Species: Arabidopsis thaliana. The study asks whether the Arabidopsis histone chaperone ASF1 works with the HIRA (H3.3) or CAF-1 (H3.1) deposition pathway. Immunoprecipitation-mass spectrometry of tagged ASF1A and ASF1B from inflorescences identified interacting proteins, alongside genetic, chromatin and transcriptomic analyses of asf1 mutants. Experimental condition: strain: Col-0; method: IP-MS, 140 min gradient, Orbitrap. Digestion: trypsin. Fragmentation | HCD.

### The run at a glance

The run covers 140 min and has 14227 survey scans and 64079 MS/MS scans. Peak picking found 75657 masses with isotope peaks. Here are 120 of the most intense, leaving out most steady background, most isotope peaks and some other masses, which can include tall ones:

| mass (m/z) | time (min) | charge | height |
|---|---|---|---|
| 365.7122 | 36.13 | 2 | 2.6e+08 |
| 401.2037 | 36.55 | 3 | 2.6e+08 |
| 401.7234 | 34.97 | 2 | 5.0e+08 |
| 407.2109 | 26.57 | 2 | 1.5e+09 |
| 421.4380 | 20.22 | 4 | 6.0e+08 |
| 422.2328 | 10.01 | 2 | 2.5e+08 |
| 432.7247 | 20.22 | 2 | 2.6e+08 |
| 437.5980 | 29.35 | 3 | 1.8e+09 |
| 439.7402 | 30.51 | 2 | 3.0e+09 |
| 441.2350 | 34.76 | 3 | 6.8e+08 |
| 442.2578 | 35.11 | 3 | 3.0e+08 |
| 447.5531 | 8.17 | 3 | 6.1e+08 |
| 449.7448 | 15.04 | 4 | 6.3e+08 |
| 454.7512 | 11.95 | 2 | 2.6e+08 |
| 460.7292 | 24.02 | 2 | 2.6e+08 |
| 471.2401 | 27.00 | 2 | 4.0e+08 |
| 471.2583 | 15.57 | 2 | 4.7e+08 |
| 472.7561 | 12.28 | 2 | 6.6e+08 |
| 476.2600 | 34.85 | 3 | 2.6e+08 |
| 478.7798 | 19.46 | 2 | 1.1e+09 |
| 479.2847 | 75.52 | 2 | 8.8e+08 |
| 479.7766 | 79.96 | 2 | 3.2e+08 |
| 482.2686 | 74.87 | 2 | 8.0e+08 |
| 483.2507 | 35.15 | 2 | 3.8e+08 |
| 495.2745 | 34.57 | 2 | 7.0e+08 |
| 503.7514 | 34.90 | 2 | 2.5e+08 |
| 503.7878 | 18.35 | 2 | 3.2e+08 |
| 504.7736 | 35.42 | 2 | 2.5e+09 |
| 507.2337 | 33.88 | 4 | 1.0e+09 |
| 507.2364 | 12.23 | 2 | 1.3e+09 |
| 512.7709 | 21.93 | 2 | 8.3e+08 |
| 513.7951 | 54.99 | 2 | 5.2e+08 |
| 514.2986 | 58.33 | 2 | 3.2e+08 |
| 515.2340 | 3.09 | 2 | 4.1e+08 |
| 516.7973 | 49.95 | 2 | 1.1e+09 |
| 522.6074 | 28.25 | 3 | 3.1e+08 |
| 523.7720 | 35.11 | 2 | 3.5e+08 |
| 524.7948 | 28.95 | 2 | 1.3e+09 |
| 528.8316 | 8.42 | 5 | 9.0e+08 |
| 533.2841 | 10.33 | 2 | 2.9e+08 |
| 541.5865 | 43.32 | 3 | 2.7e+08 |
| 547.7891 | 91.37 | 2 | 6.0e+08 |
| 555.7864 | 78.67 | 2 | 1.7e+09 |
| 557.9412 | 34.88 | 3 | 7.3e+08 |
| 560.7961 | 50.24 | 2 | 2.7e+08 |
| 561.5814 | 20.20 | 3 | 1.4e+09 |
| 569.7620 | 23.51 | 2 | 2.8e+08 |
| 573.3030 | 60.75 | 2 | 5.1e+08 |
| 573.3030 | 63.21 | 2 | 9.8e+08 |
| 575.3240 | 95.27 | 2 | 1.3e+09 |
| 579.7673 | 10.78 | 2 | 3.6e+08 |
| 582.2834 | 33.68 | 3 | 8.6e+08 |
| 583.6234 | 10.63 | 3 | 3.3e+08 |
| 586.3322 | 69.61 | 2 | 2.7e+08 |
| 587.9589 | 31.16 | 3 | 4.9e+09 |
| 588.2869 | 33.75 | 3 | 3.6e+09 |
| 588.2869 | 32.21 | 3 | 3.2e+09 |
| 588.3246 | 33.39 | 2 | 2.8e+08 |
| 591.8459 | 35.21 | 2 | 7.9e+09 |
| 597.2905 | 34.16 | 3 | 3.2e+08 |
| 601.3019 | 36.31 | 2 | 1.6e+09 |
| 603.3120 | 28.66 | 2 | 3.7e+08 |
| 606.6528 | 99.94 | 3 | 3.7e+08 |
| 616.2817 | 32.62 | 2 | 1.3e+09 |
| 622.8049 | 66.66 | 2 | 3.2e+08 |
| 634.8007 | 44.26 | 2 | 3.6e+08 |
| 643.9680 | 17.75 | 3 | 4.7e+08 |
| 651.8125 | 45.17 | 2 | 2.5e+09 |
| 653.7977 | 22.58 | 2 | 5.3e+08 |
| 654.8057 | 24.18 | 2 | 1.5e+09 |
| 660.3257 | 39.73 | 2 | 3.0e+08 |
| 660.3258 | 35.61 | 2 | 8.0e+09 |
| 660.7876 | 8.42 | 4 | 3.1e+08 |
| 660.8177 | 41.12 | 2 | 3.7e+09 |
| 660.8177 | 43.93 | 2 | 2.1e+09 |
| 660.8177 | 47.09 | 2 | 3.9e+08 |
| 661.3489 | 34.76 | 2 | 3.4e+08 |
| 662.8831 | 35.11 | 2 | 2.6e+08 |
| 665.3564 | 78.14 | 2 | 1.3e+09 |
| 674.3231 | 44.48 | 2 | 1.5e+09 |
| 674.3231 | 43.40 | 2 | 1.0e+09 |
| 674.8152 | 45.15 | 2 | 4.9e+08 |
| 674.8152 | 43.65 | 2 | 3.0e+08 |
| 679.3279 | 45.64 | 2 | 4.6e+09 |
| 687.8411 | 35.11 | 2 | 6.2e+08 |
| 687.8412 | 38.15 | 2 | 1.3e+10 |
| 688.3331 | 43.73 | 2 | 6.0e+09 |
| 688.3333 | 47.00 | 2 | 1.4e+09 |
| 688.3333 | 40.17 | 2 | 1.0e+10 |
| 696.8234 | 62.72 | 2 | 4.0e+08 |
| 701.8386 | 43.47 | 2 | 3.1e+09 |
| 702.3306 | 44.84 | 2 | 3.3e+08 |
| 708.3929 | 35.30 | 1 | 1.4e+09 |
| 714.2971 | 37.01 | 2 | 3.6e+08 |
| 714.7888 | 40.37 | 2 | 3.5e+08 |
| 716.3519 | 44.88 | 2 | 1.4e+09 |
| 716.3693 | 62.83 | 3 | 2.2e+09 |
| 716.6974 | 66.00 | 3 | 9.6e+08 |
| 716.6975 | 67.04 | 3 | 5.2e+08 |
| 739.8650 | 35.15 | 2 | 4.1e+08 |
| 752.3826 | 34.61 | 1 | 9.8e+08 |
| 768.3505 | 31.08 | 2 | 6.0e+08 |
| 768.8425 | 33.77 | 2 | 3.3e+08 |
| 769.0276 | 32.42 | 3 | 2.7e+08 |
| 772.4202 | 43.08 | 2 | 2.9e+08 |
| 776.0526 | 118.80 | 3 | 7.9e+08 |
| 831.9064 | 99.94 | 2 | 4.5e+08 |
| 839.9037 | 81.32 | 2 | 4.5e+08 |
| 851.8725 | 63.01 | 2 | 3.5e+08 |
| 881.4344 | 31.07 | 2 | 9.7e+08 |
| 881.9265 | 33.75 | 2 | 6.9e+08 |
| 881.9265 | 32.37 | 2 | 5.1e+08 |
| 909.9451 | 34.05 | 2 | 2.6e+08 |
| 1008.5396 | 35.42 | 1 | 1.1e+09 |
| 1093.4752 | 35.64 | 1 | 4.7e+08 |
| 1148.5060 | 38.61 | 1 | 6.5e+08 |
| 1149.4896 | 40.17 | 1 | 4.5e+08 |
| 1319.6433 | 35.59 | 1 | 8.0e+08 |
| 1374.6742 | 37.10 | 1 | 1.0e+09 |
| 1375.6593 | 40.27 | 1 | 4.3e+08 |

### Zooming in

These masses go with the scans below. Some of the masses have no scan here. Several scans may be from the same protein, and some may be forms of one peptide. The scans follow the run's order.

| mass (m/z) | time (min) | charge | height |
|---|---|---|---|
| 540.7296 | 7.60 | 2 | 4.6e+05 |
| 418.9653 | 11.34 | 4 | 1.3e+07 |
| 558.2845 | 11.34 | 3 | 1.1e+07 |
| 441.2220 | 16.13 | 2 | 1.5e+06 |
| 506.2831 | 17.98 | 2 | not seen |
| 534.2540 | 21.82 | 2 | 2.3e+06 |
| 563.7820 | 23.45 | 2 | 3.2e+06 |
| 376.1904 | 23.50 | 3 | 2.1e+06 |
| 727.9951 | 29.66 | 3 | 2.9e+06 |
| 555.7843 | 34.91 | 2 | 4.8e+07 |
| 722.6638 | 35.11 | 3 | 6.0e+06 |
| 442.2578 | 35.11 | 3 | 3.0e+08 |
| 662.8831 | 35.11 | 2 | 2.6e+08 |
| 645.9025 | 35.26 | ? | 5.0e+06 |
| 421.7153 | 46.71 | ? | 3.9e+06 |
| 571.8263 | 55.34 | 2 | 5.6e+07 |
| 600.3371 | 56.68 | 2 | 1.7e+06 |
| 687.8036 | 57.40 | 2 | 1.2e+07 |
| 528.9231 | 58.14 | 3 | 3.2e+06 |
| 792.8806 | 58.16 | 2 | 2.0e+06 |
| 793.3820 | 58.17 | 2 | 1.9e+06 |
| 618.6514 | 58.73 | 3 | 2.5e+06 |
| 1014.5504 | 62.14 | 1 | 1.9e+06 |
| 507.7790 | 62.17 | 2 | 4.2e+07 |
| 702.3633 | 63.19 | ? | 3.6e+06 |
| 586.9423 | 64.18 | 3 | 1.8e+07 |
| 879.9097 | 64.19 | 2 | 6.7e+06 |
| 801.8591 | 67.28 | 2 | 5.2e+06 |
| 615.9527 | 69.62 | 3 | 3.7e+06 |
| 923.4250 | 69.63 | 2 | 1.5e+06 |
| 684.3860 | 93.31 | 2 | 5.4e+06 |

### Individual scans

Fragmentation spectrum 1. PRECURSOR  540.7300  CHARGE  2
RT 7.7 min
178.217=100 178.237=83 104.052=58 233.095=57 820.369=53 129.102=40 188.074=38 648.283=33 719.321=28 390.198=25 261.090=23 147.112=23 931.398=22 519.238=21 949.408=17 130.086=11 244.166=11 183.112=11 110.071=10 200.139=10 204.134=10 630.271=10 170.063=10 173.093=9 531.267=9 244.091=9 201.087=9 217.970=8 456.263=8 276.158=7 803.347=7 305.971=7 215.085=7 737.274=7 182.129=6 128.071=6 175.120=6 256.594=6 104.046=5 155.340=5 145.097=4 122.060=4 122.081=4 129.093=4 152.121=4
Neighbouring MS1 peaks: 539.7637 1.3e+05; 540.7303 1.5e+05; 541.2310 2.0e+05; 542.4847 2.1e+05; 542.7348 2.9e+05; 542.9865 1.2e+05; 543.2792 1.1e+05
Explained peaks: 104.052 imm. M | 129.102 y1-H2O | 130.086 y1-NH3 | 145.097 internal-TA-CO | 147.112 y1 | 173.093 internal-TA | 201.087 internal-AE | 233.095 a2 | 244.091 internal-EN | 261.090 b2 | 276.158 y2 | 390.198 y3 | 519.238 y4 | 630.271 y5-H2O | 648.283 y5 | 719.321 y6 | 803.347 y7-NH3 | 820.369 y7 | 931.398 y8-H2O | 949.408 y8
Top candidate: METAEENEK
Estimated confidence: 0.99

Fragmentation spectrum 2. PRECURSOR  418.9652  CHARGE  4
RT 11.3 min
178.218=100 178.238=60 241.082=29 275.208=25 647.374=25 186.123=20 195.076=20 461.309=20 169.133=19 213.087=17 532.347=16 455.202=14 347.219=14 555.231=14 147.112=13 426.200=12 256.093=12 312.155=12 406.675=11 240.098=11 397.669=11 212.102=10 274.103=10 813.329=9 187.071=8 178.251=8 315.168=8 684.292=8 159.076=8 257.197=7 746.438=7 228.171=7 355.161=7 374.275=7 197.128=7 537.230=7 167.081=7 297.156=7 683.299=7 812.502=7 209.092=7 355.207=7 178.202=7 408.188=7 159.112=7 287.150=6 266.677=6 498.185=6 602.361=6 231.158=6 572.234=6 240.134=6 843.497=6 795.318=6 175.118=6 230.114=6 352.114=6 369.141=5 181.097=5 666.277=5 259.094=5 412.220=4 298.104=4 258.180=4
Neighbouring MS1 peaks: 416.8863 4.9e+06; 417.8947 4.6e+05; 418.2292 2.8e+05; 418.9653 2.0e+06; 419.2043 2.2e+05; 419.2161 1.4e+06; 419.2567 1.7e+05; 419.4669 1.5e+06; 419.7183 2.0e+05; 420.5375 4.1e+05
Explained peaks: 147.112 y1 | 230.114 a2 | 231.158 y4++ | 240.098 b2-H2O | 241.082 b2-NH3 | 256.093 internal-DAS-H2O | 257.197 y2-H2O | 258.180 y2-NH3 | 266.677 y5++ | 274.103 internal-DAS | 275.208 y2 | 297.156 internal-EGK-H2O | 312.155 internal-PVD | 315.168 internal-EGK | 369.141 b3-H2O | 374.275 y3 | 406.675 b7-H2O++ | 412.220 internal-GKEP | 455.202 b8-H2O++ | 461.309 y4 | 498.185 b4-H2O | 532.347 y5 | 647.374 y6 | 683.299 b6-H2O | 684.292 b6-NH3 | 746.438 y7 | 813.329 b7-NH3 | 843.497 y8
Top candidate: QEEEGKEPVDASVKK
Estimated confidence: 0.99

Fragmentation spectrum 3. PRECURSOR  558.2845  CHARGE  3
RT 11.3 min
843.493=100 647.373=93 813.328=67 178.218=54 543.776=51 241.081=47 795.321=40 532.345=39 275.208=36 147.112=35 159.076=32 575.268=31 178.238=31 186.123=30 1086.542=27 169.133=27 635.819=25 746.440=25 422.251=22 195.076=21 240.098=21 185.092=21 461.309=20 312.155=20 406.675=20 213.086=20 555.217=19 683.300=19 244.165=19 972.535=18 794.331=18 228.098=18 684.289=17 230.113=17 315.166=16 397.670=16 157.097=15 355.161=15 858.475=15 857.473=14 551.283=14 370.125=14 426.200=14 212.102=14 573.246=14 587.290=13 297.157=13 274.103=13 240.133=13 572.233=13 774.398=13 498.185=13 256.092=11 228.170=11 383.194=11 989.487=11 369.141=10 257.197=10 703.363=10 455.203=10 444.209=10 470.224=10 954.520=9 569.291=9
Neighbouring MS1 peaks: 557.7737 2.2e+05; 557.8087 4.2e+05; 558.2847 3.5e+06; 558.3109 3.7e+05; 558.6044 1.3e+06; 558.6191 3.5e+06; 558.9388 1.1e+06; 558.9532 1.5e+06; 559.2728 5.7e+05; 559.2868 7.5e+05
Same neutral mass as scan 2, in a different charge state and at about the same time. Recurring here: scan 2's y1, y2, y4, y5, y6, y7 and y8.
Explained peaks: 147.112 y1 | 159.076 internal-AS | 186.123 internal-GK | 228.170 internal-VK | 230.113 a2 | 240.098 b2-H2O | 241.081 b2-NH3 | 256.092 internal-DAS-H2O | 257.197 y2-H2O | 274.103 internal-DAS | 275.208 y2 | 297.157 internal-EGK-H2O | 312.155 internal-PVD | 315.166 internal-EGK | 369.141 b3-H2O | 370.125 b3-NH3 | 383.194 internal-PVDA | 406.675 b7-H2O++ | 422.251 y8++ | 444.209 internal-EEGK | 455.203 b8-H2O++ | 461.309 y4 | 470.224 internal-PVDAS | 498.185 b4-H2O | 532.345 y5 | 569.291 internal-PVDASV | 647.373 y6 | 683.300 b6-H2O | 684.289 b6-NH3 | 746.440 y7 | 813.328 b7-NH3 | 843.493 y8 | 954.520 y9-H2O | 972.535 y9
Top candidate: QEEEGKEPVDASVKK
Estimated confidence: 0.99

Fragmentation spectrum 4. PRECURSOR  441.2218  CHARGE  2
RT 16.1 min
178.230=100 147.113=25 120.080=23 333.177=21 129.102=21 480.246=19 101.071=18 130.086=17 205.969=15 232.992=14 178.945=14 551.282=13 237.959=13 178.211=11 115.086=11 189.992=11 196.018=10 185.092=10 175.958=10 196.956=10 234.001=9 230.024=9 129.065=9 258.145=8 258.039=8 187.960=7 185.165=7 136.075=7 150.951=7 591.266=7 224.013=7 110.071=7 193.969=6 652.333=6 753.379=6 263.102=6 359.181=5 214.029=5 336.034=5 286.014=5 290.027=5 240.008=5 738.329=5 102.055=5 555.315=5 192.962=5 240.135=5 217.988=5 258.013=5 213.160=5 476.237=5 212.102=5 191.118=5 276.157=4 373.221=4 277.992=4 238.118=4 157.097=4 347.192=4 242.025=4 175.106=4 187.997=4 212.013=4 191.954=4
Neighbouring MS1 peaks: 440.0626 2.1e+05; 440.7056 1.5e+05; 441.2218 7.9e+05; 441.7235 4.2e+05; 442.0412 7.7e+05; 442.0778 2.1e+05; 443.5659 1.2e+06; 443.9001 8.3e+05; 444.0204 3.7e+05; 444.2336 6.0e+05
Explained peaks: 101.071 a2 | 102.055 imm. E | 120.080 imm. F | 129.065 b2 | 129.102 y1-H2O | 130.086 y1-NH3 | 147.113 y1 | 212.102 b3-H2O | 258.145 y2-H2O | 276.157 y2 | 333.177 y3 | 480.246 y4 | 551.282 y5 | 652.333 y6 | 753.379 y7
Top candidate: GATTAFGEK
Estimated confidence: 0.99

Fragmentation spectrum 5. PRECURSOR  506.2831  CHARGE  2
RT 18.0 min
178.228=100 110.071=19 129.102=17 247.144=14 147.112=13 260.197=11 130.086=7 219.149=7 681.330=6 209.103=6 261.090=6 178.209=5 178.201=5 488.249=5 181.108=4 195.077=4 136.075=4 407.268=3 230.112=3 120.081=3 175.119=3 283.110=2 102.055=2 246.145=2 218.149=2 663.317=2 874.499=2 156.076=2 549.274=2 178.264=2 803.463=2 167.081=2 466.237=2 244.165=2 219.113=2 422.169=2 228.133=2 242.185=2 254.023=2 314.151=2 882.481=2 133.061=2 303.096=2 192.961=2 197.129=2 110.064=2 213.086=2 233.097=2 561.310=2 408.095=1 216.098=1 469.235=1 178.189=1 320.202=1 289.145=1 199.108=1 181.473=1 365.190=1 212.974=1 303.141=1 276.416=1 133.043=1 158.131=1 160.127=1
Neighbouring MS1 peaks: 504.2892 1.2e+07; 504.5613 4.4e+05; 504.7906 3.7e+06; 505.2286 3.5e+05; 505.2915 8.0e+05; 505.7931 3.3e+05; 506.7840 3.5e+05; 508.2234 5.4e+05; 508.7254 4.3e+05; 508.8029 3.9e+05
Explained peaks: 110.071 imm. H | 129.102 y1-H2O | 130.086 y1-NH3 | 147.112 y1 | 181.108 a2 | 209.103 b2 | 216.098 internal-AGS | 218.149 y2 | 466.237 b5 | 549.274 b6-H2O | 663.317 b7-H2O | 681.330 b7 | 803.463 y8 | 874.499 y9
Top candidate: HAGSLTNLAK
Estimated confidence: 0.99

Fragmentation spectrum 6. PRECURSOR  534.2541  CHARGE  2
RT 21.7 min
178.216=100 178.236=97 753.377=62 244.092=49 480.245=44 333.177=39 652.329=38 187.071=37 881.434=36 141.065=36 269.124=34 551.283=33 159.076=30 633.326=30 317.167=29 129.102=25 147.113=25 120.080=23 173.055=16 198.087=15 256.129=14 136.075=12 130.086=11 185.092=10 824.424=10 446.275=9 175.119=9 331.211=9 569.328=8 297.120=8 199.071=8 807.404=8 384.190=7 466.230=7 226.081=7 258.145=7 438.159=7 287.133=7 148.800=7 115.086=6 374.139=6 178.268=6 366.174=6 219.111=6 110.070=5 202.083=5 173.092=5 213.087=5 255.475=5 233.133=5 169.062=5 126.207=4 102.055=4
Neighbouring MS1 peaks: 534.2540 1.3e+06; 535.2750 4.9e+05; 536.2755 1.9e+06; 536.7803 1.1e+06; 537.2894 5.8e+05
Relative to scan 4, the neutral mass is about 186.06 Da heavier. The peaks in common include scan 4's y1, y3, y4, y5, y6 and y7.
Explained peaks: 102.055 imm. E | 120.080 imm. F | 129.102 y1-H2O | 130.086 y1-NH3 | 147.113 y1 | 159.076 a2 | 169.062 b2-H2O | 173.055 internal-DG | 173.092 internal-AT | 187.071 b2 | 219.111 internal-AF | 226.081 b3-H2O | 244.092 b3 | 258.145 y2-H2O | 297.120 b4-H2O | 333.177 y3 | 480.245 y4 | 551.283 y5 | 652.329 y6 | 753.377 y7 | 881.434 y9
Top candidate: ADGATTAFGEK
Estimated confidence: 0.99

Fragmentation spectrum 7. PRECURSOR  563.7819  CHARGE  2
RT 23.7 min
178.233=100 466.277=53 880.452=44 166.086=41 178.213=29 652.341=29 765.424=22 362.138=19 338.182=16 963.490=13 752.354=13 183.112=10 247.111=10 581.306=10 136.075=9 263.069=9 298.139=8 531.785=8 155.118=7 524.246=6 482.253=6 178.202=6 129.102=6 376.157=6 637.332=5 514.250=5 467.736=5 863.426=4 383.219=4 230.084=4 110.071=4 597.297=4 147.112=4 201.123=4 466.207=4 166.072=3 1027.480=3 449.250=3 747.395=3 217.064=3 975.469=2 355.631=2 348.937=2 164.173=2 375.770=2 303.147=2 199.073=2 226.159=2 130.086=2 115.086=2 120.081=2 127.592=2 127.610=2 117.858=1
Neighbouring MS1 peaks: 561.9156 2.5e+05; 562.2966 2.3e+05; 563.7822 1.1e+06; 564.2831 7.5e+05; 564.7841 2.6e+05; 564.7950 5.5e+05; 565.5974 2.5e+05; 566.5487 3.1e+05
Explained peaks: 129.102 y1-H2O | 130.086 y1-NH3 | 136.075 imm. Y | 147.112 y1 | 183.112 b2-CH4SO | 247.111 b2 | 298.139 b3-CH4SO | 362.138 b3 | 376.157 internal-M[Oxidation]DL | 383.219 y6++ | 449.250 y3-NH3 | 466.277 y3 | 514.250 y8++ | 531.785 p-CH4SO++ | 581.306 y4 | 652.341 y5 | 765.424 y6 | 863.426 y7-NH3 | 880.452 y7 | 963.490 y8-CH4SO | 1027.480 y8
Top candidate: VM[Oxidation]DLADYRK
Estimated confidence: 0.99

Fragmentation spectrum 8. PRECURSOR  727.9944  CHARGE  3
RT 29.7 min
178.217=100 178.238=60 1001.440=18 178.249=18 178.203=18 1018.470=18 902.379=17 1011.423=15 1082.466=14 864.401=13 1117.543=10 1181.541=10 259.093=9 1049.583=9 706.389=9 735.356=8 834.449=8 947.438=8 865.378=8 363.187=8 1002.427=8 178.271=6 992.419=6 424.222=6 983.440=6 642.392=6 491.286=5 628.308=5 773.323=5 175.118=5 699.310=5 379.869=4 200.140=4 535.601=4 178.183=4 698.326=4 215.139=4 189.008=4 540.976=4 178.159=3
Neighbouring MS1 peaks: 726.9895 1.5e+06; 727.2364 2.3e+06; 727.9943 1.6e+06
Explained peaks: 200.140 b2 | 363.187 y3 | 491.286 y4 | 735.356 y6 | 773.323 b7 | 864.401 y7 | 902.379 b8 | 947.438 y8-CH4SO | 983.440 b9-H2O | 1001.440 b9 | 1011.423 y8 | 1018.470 y9-CH4SO | 1082.466 y9 | 1117.543 y10-CH4SO | 1181.541 y10
Top candidate: AKGEEEEEVVAM[Oxidation]EEDKSEK
Estimated confidence: 0.99

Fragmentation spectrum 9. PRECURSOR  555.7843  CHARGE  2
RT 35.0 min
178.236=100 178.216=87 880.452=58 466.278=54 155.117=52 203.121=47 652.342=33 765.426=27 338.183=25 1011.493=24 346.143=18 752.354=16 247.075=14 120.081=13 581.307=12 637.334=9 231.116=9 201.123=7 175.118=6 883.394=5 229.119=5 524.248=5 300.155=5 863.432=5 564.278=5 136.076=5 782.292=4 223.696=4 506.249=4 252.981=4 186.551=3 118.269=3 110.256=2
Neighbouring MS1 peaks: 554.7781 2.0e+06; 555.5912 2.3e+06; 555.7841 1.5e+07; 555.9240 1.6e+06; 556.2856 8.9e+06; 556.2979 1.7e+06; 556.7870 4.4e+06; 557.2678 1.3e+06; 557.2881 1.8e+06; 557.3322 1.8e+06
Against scan 7, this peptide measures about 16.00 Da lighter. Recurring here: that scan's y3, y4, y5, y6 and y7. Shifted by that mass, divided by the ion's charge: that scan's b2 to 231.116, b3 to 346.143, y8 to 1011.493, y8++ to 506.249.
Explained peaks: 136.076 imm. Y | 201.123 internal-DL-CO | 203.121 a2 | 229.119 internal-DL | 231.116 b2 | 247.075 internal-MD | 300.155 internal-DLA | 346.143 b3 | 466.278 y3 | 506.249 y8++ | 564.278 y4-NH3 | 581.307 y4 | 652.342 y5 | 765.426 y6 | 863.432 y7-NH3 | 880.452 y7 | 1011.493 y8
Top candidate: VMDLADYRK
Estimated confidence: 0.99

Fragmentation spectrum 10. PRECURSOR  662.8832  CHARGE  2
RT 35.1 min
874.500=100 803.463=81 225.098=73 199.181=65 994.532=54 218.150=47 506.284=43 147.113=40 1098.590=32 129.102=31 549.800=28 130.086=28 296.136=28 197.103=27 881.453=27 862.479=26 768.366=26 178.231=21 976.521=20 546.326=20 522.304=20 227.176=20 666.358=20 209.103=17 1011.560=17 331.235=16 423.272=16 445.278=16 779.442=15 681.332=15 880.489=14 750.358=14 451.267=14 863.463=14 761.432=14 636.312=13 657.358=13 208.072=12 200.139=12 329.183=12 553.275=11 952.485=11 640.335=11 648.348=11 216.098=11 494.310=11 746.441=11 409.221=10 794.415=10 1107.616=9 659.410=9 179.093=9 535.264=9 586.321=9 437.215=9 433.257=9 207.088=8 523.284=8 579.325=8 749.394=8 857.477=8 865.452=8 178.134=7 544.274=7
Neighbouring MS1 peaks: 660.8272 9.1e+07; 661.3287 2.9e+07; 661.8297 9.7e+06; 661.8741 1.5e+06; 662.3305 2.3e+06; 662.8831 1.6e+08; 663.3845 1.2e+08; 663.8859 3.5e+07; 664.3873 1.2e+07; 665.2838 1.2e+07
Against scan 5, the neutral mass is about 313.20 Da heavier. Shared peaks include scan 5's y1, y2, y8 and y9. Moved by the same mass: scan 5's b2 to 522.304 (b5 here), b5 to 779.442 (b8 here), b7 to 994.532 (b10 here).
Explained peaks: 129.102 y1-H2O | 130.086 y1-NH3 | 147.113 y1 | 197.103 internal-SH-CO | 199.181 a2 | 200.139 y2-H2O | 207.088 internal-SH-H2O | 209.103 internal-HA | 216.098 internal-TN | 218.150 y2 | 225.098 internal-SH | 227.176 b2 | 296.136 internal-SHA | 329.183 internal-LTN | 331.235 y3 | 409.221 internal-ISHA | 423.272 a4 | 433.257 b4-H2O | 445.278 y4 | 451.267 b4 | 494.310 a5 | 506.284 y10++ | 522.304 b5 | 546.326 y5 | 549.800 y11++ | 579.325 b6 | 648.348 b7-H2O | 659.410 y6 | 666.358 b7 | 746.441 y7 | 761.432 b8-H2O | 779.442 b8 | 803.463 y8 | 857.477 y9-NH3 | 862.479 b9-H2O | 874.500 y9 | 880.489 b9 | 976.521 b10-H2O | 994.532 b10 | 1011.560 y10 | 1098.590 y11 | 1107.616 b11
Top candidate: LISHAGSLTNLAK
Estimated confidence: 0.99

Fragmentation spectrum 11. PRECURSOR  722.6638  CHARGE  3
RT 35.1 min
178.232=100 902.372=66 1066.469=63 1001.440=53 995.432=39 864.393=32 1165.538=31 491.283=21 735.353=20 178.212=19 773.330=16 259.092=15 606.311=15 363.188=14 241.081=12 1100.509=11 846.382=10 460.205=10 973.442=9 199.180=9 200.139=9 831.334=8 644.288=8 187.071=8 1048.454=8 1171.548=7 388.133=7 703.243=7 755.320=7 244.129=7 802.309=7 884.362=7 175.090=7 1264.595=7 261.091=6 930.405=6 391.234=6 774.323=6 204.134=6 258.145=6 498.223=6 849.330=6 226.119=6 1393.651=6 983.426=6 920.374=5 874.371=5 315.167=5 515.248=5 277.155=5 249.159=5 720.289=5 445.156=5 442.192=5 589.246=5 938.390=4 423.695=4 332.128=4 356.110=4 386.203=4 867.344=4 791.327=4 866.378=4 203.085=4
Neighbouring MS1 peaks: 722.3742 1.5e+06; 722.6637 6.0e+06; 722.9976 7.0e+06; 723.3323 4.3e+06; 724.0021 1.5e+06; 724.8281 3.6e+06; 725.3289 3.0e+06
Against scan 8, this peptide measures about 15.99 Da lighter. Shared peaks include that scan's b2, b7, b8, b9, y3, y4, y6 and y7. Moved by the same mass: scan 8's y8 to 995.432, y9 to 1066.469, y10 to 1165.538.
Explained peaks: 175.090 internal-AM-CO | 187.071 internal-GE | 200.139 b2 | 203.085 internal-AM | 241.081 internal-EE-H2O | 244.129 internal-DK | 258.145 y2-H2O | 259.092 internal-EE | 261.091 internal-ME | 315.167 internal-KGE | 332.128 internal-AME | 363.188 y3 | 386.203 b4 | 388.133 internal-EEE | 423.695 y7-H2O++ | 445.156 internal-GEEE | 460.205 internal-EDKS | 491.283 y4 | 498.223 y8++ | 515.248 b5 | 606.311 y5 | 644.288 b6 | 735.353 y6 | 755.320 b7-H2O | 773.330 b7 | 846.382 y7-H2O | 864.393 y7 | 884.362 b8-H2O | 902.372 b8 | 973.442 a9 | 983.426 b9-H2O | 995.432 y8 | 1001.440 b9 | 1048.454 y9-H2O | 1066.469 y9 | 1100.509 b10 | 1165.538 y10 | 1171.548 b11 | 1264.595 y11 | 1393.651 y12
Top candidate: AKGEEEEEVVAMEEDKSEK
Estimated confidence: 0.99

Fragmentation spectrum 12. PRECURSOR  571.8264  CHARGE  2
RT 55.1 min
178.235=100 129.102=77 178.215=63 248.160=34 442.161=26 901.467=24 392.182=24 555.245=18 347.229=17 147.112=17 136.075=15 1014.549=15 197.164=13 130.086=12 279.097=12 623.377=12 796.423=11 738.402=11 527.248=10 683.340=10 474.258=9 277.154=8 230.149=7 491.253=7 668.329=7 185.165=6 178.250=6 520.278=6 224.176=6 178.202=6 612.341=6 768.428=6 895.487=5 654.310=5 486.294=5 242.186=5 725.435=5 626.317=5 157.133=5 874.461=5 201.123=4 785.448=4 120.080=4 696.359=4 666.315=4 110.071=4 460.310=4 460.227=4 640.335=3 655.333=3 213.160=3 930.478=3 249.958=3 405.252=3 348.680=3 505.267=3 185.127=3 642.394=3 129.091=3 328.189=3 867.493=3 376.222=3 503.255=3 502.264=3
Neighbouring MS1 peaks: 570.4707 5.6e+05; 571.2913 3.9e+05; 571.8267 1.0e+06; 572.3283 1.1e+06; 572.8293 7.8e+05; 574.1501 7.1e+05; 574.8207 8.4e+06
Explained peaks: 129.102 y1-H2O | 130.086 y1-NH3 | 136.075 imm. Y | 147.112 y1 | 224.176 b2-H2O | 230.149 y2-H2O | 242.186 b2 | 248.160 y2 | 347.229 y3 | 376.222 internal-YLV | 392.182 internal-LYD | 405.252 b3 | 442.161 internal-YDY | 460.310 y4 | 491.253 internal-DYLV | 502.264 b4-H2O | 503.255 b4-NH3 | 520.278 b4 | 555.245 internal-LYDY | 623.377 y5 | 666.315 b5-NH3 | 683.340 b5 | 738.402 y6 | 768.428 a6 | 796.423 b6 | 867.493 a7 | 895.487 b7 | 901.467 y7 | 1014.549 y8
Top candidate: KLYDYLVTK
Estimated confidence: 0.99

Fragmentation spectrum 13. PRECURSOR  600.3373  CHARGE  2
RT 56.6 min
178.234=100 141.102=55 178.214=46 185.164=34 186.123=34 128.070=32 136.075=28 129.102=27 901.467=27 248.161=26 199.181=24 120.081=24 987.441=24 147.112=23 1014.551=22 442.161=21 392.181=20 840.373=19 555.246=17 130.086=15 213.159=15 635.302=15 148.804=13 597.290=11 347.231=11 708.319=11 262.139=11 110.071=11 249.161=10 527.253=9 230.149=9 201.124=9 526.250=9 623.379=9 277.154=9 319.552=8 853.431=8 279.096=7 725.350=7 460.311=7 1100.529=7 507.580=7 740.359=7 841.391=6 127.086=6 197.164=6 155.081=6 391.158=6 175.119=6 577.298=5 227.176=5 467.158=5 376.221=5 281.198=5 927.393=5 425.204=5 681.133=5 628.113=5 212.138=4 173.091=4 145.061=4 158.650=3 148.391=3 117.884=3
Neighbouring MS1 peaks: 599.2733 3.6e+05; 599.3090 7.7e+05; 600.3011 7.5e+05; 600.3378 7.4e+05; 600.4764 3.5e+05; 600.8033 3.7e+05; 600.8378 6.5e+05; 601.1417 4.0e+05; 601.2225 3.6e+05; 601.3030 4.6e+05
Compared with scan 12, the neutral mass is about 57.02 Da heavier. Recurring here: scan 12's y1, y2, y3, y4, y5, y7 and y8. Moved by the same mass: scan 12's b4 to 577.298, b5 to 740.359, b6 to 853.431.
Explained peaks: 129.102 y1-H2O | 130.086 y1-NH3 | 136.075 imm. Y | 147.112 y1 | 186.123 b1 | 230.149 y2-H2O | 248.161 y2 | 281.198 b2-H2O | 347.231 y3 | 376.221 internal-YLV | 392.181 internal-LYD | 442.161 internal-YDY | 460.311 y4 | 555.246 internal-LYDY | 577.298 b4 | 623.379 y5 | 740.359 b5 | 853.431 b6 | 901.467 y7 | 1014.551 y8
Top candidate: [Carbamidomethyl]-KLYDYLVTK
Estimated confidence: 0.65
Alternatives: K[Carbamidomethyl]LYDYLVTK 0.25
These differ only in where the modification sits.

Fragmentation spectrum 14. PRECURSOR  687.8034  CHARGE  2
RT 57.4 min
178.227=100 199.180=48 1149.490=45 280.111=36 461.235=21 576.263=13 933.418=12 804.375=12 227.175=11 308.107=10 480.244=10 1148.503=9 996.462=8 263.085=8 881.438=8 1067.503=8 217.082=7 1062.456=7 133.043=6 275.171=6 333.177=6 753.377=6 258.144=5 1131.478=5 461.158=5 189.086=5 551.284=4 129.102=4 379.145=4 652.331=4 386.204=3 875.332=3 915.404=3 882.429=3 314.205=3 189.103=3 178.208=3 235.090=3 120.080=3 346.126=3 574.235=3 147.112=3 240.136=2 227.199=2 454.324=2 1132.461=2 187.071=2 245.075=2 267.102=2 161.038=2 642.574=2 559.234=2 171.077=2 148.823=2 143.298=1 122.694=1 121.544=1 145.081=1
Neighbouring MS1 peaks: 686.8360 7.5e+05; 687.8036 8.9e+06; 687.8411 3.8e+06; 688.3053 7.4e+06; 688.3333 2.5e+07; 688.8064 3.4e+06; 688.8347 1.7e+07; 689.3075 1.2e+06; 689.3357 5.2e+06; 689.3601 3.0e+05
Relative to scan 6, the neutral mass is about 307.10 Da heavier. Shared peaks include that scan's y1, y3, y4, y5, y6, y7 and y9.
Explained peaks: 120.080 imm. F | 129.102 y1-H2O | 133.043 a1 | 147.112 y1 | 258.144 y2-H2O | 280.111 a2 | 308.107 b2 | 333.177 y3 | 379.145 b3 | 480.244 y4 | 551.284 y5 | 652.331 y6 | 753.377 y7 | 881.438 y9 | 996.462 y10 | 1067.503 y11
Top candidate: C[Carbamidomethyl]FADGATTAFGEK
Estimated confidence: 0.99

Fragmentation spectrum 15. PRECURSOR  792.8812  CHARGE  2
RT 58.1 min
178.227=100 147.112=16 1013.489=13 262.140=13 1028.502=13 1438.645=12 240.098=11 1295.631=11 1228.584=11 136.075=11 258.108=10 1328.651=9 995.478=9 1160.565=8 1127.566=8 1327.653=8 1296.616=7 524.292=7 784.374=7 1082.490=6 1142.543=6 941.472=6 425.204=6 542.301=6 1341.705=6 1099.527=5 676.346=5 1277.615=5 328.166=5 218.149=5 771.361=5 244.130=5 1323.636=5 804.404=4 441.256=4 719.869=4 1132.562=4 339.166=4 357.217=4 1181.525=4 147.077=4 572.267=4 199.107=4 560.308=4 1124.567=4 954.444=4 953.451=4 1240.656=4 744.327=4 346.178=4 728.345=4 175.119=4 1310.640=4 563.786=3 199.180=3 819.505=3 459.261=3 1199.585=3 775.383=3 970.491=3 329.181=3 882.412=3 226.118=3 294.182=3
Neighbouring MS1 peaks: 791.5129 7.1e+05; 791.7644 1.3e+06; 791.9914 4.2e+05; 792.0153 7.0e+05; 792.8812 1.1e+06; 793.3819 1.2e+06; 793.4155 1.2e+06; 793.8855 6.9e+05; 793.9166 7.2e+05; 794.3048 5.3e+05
Explained peaks: 136.075 imm. Y | 147.112 y1 | 240.098 b2-H2O | 244.130 y2-H2O | 258.108 b2 | 262.140 y2 | 329.181 a3 | 339.166 b3-H2O | 425.204 y3 | 572.267 y4 | 771.361 b6 | 784.374 p-NH3++ | 970.491 y7 | 995.478 b8-H2O | 1013.489 b8 | 1099.527 y8 | 1132.562 a9 | 1142.543 b9-H2O | 1160.565 b9 | 1228.584 y9 | 1295.631 a10 | 1310.640 y10-NH3 | 1323.636 b10 | 1327.653 y10 | 1328.651 y10 13C | 1438.645 b11
Top candidate: EQVEERLEFYDK
Estimated confidence: 0.99

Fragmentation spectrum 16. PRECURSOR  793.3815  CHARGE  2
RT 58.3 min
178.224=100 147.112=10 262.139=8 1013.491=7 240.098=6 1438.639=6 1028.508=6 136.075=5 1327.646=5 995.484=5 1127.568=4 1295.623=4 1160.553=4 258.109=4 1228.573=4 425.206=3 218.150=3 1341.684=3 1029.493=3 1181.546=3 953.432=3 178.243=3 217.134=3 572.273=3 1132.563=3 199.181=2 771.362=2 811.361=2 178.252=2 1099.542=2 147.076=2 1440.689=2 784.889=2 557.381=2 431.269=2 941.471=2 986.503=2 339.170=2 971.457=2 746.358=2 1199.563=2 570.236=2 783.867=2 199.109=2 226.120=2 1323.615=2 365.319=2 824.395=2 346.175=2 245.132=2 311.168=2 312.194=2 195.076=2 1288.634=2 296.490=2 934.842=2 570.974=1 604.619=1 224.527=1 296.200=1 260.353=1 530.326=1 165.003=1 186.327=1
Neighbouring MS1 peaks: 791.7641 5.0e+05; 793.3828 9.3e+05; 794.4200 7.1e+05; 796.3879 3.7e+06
Explained peaks: 136.075 imm. Y | 147.112 y1 | 240.098 b2-H2O | 258.109 b2 | 262.139 y2 | 339.170 b3-H2O | 425.206 y3 | 572.273 y4 | 771.362 b6 | 783.867 p-H2O++ | 995.484 b8-H2O | 1013.491 b8 | 1099.542 y8 | 1132.563 a9 | 1160.553 b9 | 1228.573 y9 | 1295.623 a10 | 1323.615 b10 | 1327.646 y10 | 1438.639 b11
Top candidate: EQVEERLEFYDK with an M+1 precursor
Estimated confidence: 0.99

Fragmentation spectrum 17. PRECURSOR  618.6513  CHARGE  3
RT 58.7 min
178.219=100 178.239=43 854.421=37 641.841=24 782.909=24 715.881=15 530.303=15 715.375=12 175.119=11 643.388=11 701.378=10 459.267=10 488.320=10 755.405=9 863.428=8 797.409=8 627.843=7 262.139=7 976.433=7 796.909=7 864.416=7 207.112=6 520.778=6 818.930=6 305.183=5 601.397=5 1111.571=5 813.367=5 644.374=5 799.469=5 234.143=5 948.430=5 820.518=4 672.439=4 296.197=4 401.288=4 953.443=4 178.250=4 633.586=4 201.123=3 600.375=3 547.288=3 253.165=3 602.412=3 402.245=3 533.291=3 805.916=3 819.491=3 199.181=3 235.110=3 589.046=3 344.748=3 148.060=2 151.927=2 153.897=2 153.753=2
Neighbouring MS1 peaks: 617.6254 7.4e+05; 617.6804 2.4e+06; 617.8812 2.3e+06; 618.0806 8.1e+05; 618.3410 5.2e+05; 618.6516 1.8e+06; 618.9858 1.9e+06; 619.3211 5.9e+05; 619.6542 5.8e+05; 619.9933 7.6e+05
Explained peaks: 253.165 b2-NH3 | 262.139 y2 | 520.778 b8++ | 641.841 b10++ | 715.375 b11++ | 715.881 b11++ 13C | 755.405 b6 | 796.909 b12++ | 797.409 b12++ 13C | 854.421 b13++
Top candidate: LREQVEERLEFYDK
Estimated confidence: 0.90

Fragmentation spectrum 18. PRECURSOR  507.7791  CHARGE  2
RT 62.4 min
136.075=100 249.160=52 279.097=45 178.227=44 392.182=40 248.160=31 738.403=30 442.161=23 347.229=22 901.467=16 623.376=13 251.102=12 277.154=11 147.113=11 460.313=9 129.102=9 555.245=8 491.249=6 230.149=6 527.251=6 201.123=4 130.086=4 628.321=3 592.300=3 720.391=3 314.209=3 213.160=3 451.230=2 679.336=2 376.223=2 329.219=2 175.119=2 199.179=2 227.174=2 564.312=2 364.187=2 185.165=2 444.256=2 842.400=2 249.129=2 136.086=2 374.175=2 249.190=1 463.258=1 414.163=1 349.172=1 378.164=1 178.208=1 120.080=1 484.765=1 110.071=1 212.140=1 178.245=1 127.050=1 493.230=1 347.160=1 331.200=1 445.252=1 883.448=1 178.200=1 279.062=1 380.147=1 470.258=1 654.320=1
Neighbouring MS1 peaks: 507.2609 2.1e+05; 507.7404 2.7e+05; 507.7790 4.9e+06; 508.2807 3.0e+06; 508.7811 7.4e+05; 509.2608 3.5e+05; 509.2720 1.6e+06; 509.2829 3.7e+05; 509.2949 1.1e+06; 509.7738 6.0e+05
Relative to scan 12, this peptide measures about 128.09 Da lighter. Recurring here: scan 12's y1, y2, y3, y4, y5, y6 and y7. Shifted by that mass: scan 12's b3 to 277.154 (b2 here), b4 to 392.182 (b3 here), b5 to 555.245 (b4 here).
Explained peaks: 129.102 y1-H2O | 130.086 y1-NH3 | 136.075 imm. Y | 147.113 y1 | 185.165 internal-LV-CO | 201.123 internal-VT | 213.160 internal-LV | 230.149 y2-H2O | 248.160 y2 | 249.160 a2 | 251.102 internal-YD-CO | 277.154 b2 | 279.097 internal-YD | 314.209 internal-LVT | 329.219 y3-H2O | 347.229 y3 | 364.187 a3 | 374.175 b3-H2O | 376.223 internal-YLV | 392.182 b3 | 442.161 internal-YDY | 460.313 y4 | 491.249 internal-DYLV | 527.251 a4 | 555.245 b4 | 623.376 y5 | 720.391 y6-H2O | 738.403 y6 | 883.448 y7-H2O | 901.467 y7
Top candidate: LYDYLVTK
Estimated confidence: 0.99

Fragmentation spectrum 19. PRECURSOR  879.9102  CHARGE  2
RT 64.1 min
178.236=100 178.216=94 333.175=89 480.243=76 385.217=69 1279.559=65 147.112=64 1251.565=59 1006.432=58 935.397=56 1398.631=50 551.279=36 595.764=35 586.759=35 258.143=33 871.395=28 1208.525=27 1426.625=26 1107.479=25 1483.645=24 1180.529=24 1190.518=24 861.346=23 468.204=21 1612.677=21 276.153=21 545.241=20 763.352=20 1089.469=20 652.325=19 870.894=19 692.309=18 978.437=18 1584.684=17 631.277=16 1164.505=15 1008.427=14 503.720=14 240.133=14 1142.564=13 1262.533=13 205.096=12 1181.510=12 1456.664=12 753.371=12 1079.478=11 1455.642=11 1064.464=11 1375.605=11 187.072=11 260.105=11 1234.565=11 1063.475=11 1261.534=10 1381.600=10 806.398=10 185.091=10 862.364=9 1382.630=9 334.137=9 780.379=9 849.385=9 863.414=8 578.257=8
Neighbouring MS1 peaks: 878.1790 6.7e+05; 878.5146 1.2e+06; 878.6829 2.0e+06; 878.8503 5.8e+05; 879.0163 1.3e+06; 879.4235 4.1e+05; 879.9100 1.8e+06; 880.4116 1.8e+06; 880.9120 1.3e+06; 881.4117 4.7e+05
Compared with scan 14, this peptide measures about 384.21 Da heavier. Shared peaks include that scan's y1, y3, y4, y5, y6 and y7. Shifted by that mass: that scan's b2 to 692.309 (b5 here), b3 to 763.352 (b6 here).
Explained peaks: 147.112 y1 | 187.072 internal-AD | 205.096 internal-FG | 258.143 y2-H2O | 276.153 y2 | 333.175 y3 | 334.137 internal-FAD | 385.217 b3 | 468.204 b8++ | 480.243 y4 | 503.720 b9++ | 545.241 b4 | 551.279 y5 | 595.764 b11-H2O++ | 631.277 b12-H2O++ | 652.325 y6 | 692.309 b5 | 753.371 y7 | 763.352 b6 | 806.398 y8-H2O | 861.346 b7-NH3 | 863.414 y9-H2O | 870.894 p-H2O++ | 871.395 p-NH3++ | 935.397 b8 | 978.437 y10-H2O | 1006.432 b9 | 1089.469 b10-H2O | 1107.479 b10 | 1180.529 a11 | 1190.518 b11-H2O | 1208.525 b11 | 1251.565 a12 | 1261.534 b12-H2O | 1262.533 b12-NH3 | 1279.559 b12 | 1398.631 a13 | 1426.625 b13 | 1483.645 b14 | 1584.684 y15-H2O | 1612.677 b15
Top candidate: RIDC[Carbamidomethyl]FADGATTAFGEK
Estimated confidence: 0.99

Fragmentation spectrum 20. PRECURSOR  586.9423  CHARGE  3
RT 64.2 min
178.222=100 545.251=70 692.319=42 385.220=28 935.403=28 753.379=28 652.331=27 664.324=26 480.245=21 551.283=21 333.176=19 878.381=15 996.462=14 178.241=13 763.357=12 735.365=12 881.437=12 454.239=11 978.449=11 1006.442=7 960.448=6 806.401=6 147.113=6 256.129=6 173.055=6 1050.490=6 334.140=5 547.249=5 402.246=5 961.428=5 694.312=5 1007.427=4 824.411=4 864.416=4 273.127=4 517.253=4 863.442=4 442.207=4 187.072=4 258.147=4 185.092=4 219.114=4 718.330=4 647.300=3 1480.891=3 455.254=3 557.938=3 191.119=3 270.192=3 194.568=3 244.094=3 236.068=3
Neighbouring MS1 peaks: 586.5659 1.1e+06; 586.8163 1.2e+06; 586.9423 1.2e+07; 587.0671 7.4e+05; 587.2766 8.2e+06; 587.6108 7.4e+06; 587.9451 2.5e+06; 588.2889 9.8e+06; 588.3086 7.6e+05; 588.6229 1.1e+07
Same neutral mass as scan 19, at another charge and at about the same time. Shared peaks include scan 19's b8, b9, y1, y3, y4, y5, y6 and y7.
Explained peaks: 147.113 y1 | 173.055 internal-DG | 187.072 internal-AD | 191.119 internal-FA-CO | 219.114 internal-FA | 244.094 internal-ADG | 258.147 y2-H2O | 270.192 b2 | 273.127 b4++ | 333.176 y3 | 334.140 internal-FAD | 385.220 b3 | 480.245 y4 | 517.253 a4 | 545.251 b4 | 551.283 y5 | 652.331 y6 | 664.324 a5 | 692.319 b5 | 735.365 y7-H2O | 753.379 y7 | 763.357 b6 | 806.401 y8-H2O | 824.411 y8 | 864.416 y9-NH3 | 878.381 b7 | 881.437 y9 | 935.403 b8 | 978.449 y10-H2O | 996.462 y10 | 1006.442 b9
Top candidate: RIDC[Carbamidomethyl]FADGATTAFGEK
Estimated confidence: 0.99

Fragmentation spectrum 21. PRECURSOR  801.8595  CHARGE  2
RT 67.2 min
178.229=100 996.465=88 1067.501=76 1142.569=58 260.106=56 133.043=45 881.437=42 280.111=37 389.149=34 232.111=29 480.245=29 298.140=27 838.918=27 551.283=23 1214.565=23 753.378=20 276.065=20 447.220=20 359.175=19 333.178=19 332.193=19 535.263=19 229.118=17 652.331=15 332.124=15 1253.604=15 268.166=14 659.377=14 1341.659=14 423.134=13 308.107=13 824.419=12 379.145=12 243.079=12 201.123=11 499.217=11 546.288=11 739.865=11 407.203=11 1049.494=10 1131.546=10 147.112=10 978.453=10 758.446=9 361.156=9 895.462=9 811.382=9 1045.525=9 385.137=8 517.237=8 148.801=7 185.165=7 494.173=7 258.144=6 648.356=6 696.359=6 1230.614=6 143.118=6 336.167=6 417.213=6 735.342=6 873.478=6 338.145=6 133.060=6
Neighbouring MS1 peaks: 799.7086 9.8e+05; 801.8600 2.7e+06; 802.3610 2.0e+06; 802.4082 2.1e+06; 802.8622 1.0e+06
Compared with scan 20, this peptide measures about 156.10 Da lighter. Shared peaks include that scan's y3, y4, y5, y6, y7, y8, y9 and y10. Moved by the same mass: scan 20's b3 to 229.118 (b2 here), b4 to 389.149 (b3 here).
Explained peaks: 133.043 imm. C(cam) | 147.112 y1 | 201.123 a2 | 229.118 b2 | 258.144 y2-H2O | 333.178 y3 | 361.156 a3 | 379.145 internal-C[Carbamidomethyl]FA | 389.149 b3 | 423.134 internal-DC[Carbamidomethyl]F | 480.245 y4 | 494.173 internal-DC[Carbamidomethyl]FA | 551.283 y5 | 652.331 y6 | 753.378 y7 | 824.419 y8 | 881.437 y9 | 978.453 y10-H2O | 996.465 y10 | 1049.494 y11-H2O | 1067.501 y11 | 1214.565 y12
Top candidate: IDC[Carbamidomethyl]FADGATTAFGEK
Estimated confidence: 0.99

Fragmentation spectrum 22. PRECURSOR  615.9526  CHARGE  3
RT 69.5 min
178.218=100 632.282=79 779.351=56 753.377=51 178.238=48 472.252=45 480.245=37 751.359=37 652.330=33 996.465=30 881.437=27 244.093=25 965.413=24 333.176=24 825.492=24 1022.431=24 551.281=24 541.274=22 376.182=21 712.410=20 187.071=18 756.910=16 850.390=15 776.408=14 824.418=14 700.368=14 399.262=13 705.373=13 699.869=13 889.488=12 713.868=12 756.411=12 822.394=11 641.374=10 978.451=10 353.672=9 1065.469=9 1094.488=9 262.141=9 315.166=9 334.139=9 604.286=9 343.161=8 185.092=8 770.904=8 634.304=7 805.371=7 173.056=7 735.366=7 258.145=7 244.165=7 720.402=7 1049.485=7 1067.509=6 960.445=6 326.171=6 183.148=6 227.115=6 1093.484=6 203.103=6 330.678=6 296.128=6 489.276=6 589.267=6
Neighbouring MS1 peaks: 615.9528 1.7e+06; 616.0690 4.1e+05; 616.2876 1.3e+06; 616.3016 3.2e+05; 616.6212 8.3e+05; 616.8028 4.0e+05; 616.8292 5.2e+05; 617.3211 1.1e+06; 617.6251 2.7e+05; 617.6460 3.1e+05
Against scan 19, this peptide measures about 87.03 Da heavier. The peaks in common include scan 19's y3, y4, y5, y6 and y7. Shifted by that mass: that scan's b3 to 472.252 (b4 here), b4 to 632.282 (b5 here), b5 to 779.351 (b6 here), b6 to 850.390 (b7 here), b8 to 1022.431 (b9 here).
Explained peaks: 173.056 internal-DG | 185.092 internal-TT-H2O | 187.071 internal-AD | 203.103 internal-TT | 227.115 b2-NH3 | 244.093 internal-ADG | 258.145 y2-H2O | 315.166 y3-H2O | 333.176 y3 | 334.139 internal-FAD | 472.252 b4 | 480.245 y4 | 551.281 y5 | 604.286 a5 | 632.282 b5 | 652.330 y6 | 735.366 y7-H2O | 751.359 a6 | 753.377 y7 | 779.351 b6 | 822.394 a7 | 824.418 y8 | 850.390 b7 | 881.437 y9 | 965.413 b8 | 978.451 y10-H2O | 996.465 y10 | 1022.431 b9 | 1049.485 y11-H2O | 1067.509 y11 | 1093.484 b10
Top candidate: SRIDC[Carbamidomethyl]FADGATTAFGEK
Estimated confidence: 0.99

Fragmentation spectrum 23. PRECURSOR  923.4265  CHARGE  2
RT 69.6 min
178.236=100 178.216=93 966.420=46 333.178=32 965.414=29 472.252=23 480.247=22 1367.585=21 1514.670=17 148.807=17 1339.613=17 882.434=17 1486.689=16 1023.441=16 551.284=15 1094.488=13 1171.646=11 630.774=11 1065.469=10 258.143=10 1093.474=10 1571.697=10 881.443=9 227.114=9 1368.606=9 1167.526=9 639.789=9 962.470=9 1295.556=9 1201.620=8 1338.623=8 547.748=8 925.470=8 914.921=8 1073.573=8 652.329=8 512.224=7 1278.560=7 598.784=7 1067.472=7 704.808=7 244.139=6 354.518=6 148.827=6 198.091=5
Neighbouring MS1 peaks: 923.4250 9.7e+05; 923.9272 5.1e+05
The same neutral mass as scan 22, in a different charge state and at about the same time. Recurring here: scan 22's b4, b8, b10, y3, y4, y5, y6 and y9.
Explained peaks: 227.114 b2-NH3 | 244.139 b2 | 258.143 y2-H2O | 333.178 y3 | 472.252 b4 | 480.247 y4 | 551.284 y5 | 598.784 y12-H2O++ | 652.329 y6 | 881.443 y9 | 914.921 p-NH3++ | 965.414 b8 | 1093.474 b10 | 1295.556 b12
Top candidate: SRIDC[Carbamidomethyl]FADGATTAFGEK
Estimated confidence: 0.99

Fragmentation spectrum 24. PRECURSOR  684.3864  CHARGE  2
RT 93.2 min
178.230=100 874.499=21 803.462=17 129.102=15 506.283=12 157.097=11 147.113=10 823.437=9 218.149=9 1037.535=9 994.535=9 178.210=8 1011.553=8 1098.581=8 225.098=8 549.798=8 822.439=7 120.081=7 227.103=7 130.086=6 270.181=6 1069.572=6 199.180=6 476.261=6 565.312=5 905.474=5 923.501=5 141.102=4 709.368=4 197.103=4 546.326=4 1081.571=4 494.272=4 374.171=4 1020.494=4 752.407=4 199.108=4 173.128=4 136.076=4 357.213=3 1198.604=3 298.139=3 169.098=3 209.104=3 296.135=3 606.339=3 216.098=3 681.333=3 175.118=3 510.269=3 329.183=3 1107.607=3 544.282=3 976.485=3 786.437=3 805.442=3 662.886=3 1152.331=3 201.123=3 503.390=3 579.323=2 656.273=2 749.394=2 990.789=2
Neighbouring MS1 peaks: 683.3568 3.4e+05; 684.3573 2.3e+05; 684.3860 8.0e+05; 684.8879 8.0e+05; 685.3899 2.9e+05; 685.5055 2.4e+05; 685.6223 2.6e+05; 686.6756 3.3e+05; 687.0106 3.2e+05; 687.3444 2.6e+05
Against scan 10, the neutral mass is about 43.01 Da heavier. The peaks in common include that scan's y2, y5, y8, y9, y10, y10++, y11 and y11++. Shifted by that mass: scan 10's b2 to 270.181, b4 to 494.272, b5 to 565.312, b7 to 709.368, b8 to 822.439.
Explained peaks: 129.102 a1 | 130.086 y1-NH3 | 147.113 y1 | 157.097 b1 | 197.103 internal-SH-CO | 201.123 y2-NH3 | 209.104 internal-HA | 216.098 internal-TN | 218.149 y2 | 225.098 internal-SH | 270.181 b2 | 296.135 internal-SHA | 329.183 internal-LTN | 357.213 b3 | 476.261 b4-H2O | 494.272 b4 | 506.283 y10++ | 510.269 b10-H2O++ | 546.326 y5 | 549.798 y11++ | 565.312 b5 | 606.339 y12++ | 709.368 b7 | 786.437 y8-NH3 | 803.462 y8 | 822.439 b8 | 874.499 y9 | 905.474 b9-H2O | 923.501 b9 | 994.535 y10-NH3 | 1011.553 y10 | 1037.535 b10 | 1081.571 y11-NH3 | 1098.581 y11
Top candidate: [Carbamyl]-LISHAGSLTNLAK
Estimated confidence: 0.85

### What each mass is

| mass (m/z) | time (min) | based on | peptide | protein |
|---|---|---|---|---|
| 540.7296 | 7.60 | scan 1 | METAEENEK | Nucleolar protein 56 (A0A178WNA8) |
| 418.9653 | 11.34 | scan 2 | QEEEGKEPVDASVKK | Nucleolar protein 56 (A0A178WNA8) |
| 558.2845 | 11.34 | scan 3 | QEEEGKEPVDASVKK | Nucleolar protein 56 (A0A178WNA8) |
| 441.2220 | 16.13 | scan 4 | GATTAFGEK | Nucleolar protein 56 (A0A178WNA8) |
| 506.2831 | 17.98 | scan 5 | HAGSLTNLAK | Nucleolar protein 56 (A0A178WNA8) |
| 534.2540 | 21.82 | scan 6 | ADGATTAFGEK | Nucleolar protein 56 (A0A178WNA8) |
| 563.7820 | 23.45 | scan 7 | VM[Oxidation]DLADYRK | Nucleolar protein 56 (A0A178WNA8) |
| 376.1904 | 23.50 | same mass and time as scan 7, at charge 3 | VM[Oxidation]DLADYRK | Nucleolar protein 56 (A0A178WNA8) |
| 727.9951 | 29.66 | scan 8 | AKGEEEEEVVAM[Oxidation]EEDKSEK | Nucleolar protein 56 (A0A178WNA8) |
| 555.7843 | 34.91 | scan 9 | VMDLADYRK | Nucleolar protein 56 (A0A178WNA8) |
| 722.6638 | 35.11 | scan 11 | AKGEEEEEVVAMEEDKSEK | Nucleolar protein 56 (A0A178WNA8) |
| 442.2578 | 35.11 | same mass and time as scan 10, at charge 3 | LISHAGSLTNLAK | Nucleolar protein 56 (A0A178WNA8) |
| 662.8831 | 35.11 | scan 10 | LISHAGSLTNLAK | Nucleolar protein 56 (A0A178WNA8) |
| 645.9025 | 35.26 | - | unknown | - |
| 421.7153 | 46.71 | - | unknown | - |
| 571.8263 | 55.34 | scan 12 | KLYDYLVTK | Nucleolar protein 56 (A0A178WNA8) |
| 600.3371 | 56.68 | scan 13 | [Carbamidomethyl]-KLYDYLVTK (site uncertain) | Nucleolar protein 56 (A0A178WNA8) |
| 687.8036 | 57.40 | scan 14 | C[Carbamidomethyl]FADGATTAFGEK | Nucleolar protein 56 (A0A178WNA8) |
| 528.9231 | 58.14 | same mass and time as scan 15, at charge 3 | EQVEERLEFYDK | Nucleolar protein 56 (A0A178WNA8) |
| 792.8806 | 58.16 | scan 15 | EQVEERLEFYDK | Nucleolar protein 56 (A0A178WNA8) |
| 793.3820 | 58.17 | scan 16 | EQVEERLEFYDK with an M+1 precursor | Nucleolar protein 56 (A0A178WNA8) |
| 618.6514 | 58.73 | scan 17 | LREQVEERLEFYDK | Nucleolar protein 56 (A0A178WNA8) |
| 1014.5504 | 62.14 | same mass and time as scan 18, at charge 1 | LYDYLVTK | Nucleolar protein 56 (A0A178WNA8) |
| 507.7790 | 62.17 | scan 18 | LYDYLVTK | Nucleolar protein 56 (A0A178WNA8) |
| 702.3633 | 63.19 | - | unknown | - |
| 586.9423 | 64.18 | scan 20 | RIDC[Carbamidomethyl]FADGATTAFGEK | Nucleolar protein 56 (A0A178WNA8) |
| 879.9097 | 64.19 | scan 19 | RIDC[Carbamidomethyl]FADGATTAFGEK | Nucleolar protein 56 (A0A178WNA8) |
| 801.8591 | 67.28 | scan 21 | IDC[Carbamidomethyl]FADGATTAFGEK | Nucleolar protein 56 (A0A178WNA8) |
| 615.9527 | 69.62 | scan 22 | SRIDC[Carbamidomethyl]FADGATTAFGEK | Nucleolar protein 56 (A0A178WNA8) |
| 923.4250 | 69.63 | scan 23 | SRIDC[Carbamidomethyl]FADGATTAFGEK | Nucleolar protein 56 (A0A178WNA8) |
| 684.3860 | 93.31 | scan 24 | [Carbamyl]-LISHAGSLTNLAK | Nucleolar protein 56 (A0A178WNA8) |

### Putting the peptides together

- Scans 1, 2, 3, 4, 5, 6, 7, 8, 9, 10, 11, 12, 13, 14, 15, 16, 17, 18, 19, 20, 21, 22, 23 and 24: 16 peptides of Nucleolar protein 56 (At1g56110, A0A178WNA8). These scans cover residues 274-291, 311-323, 383-413, 433-447, 453-471 and 480-488 of its 522 residues.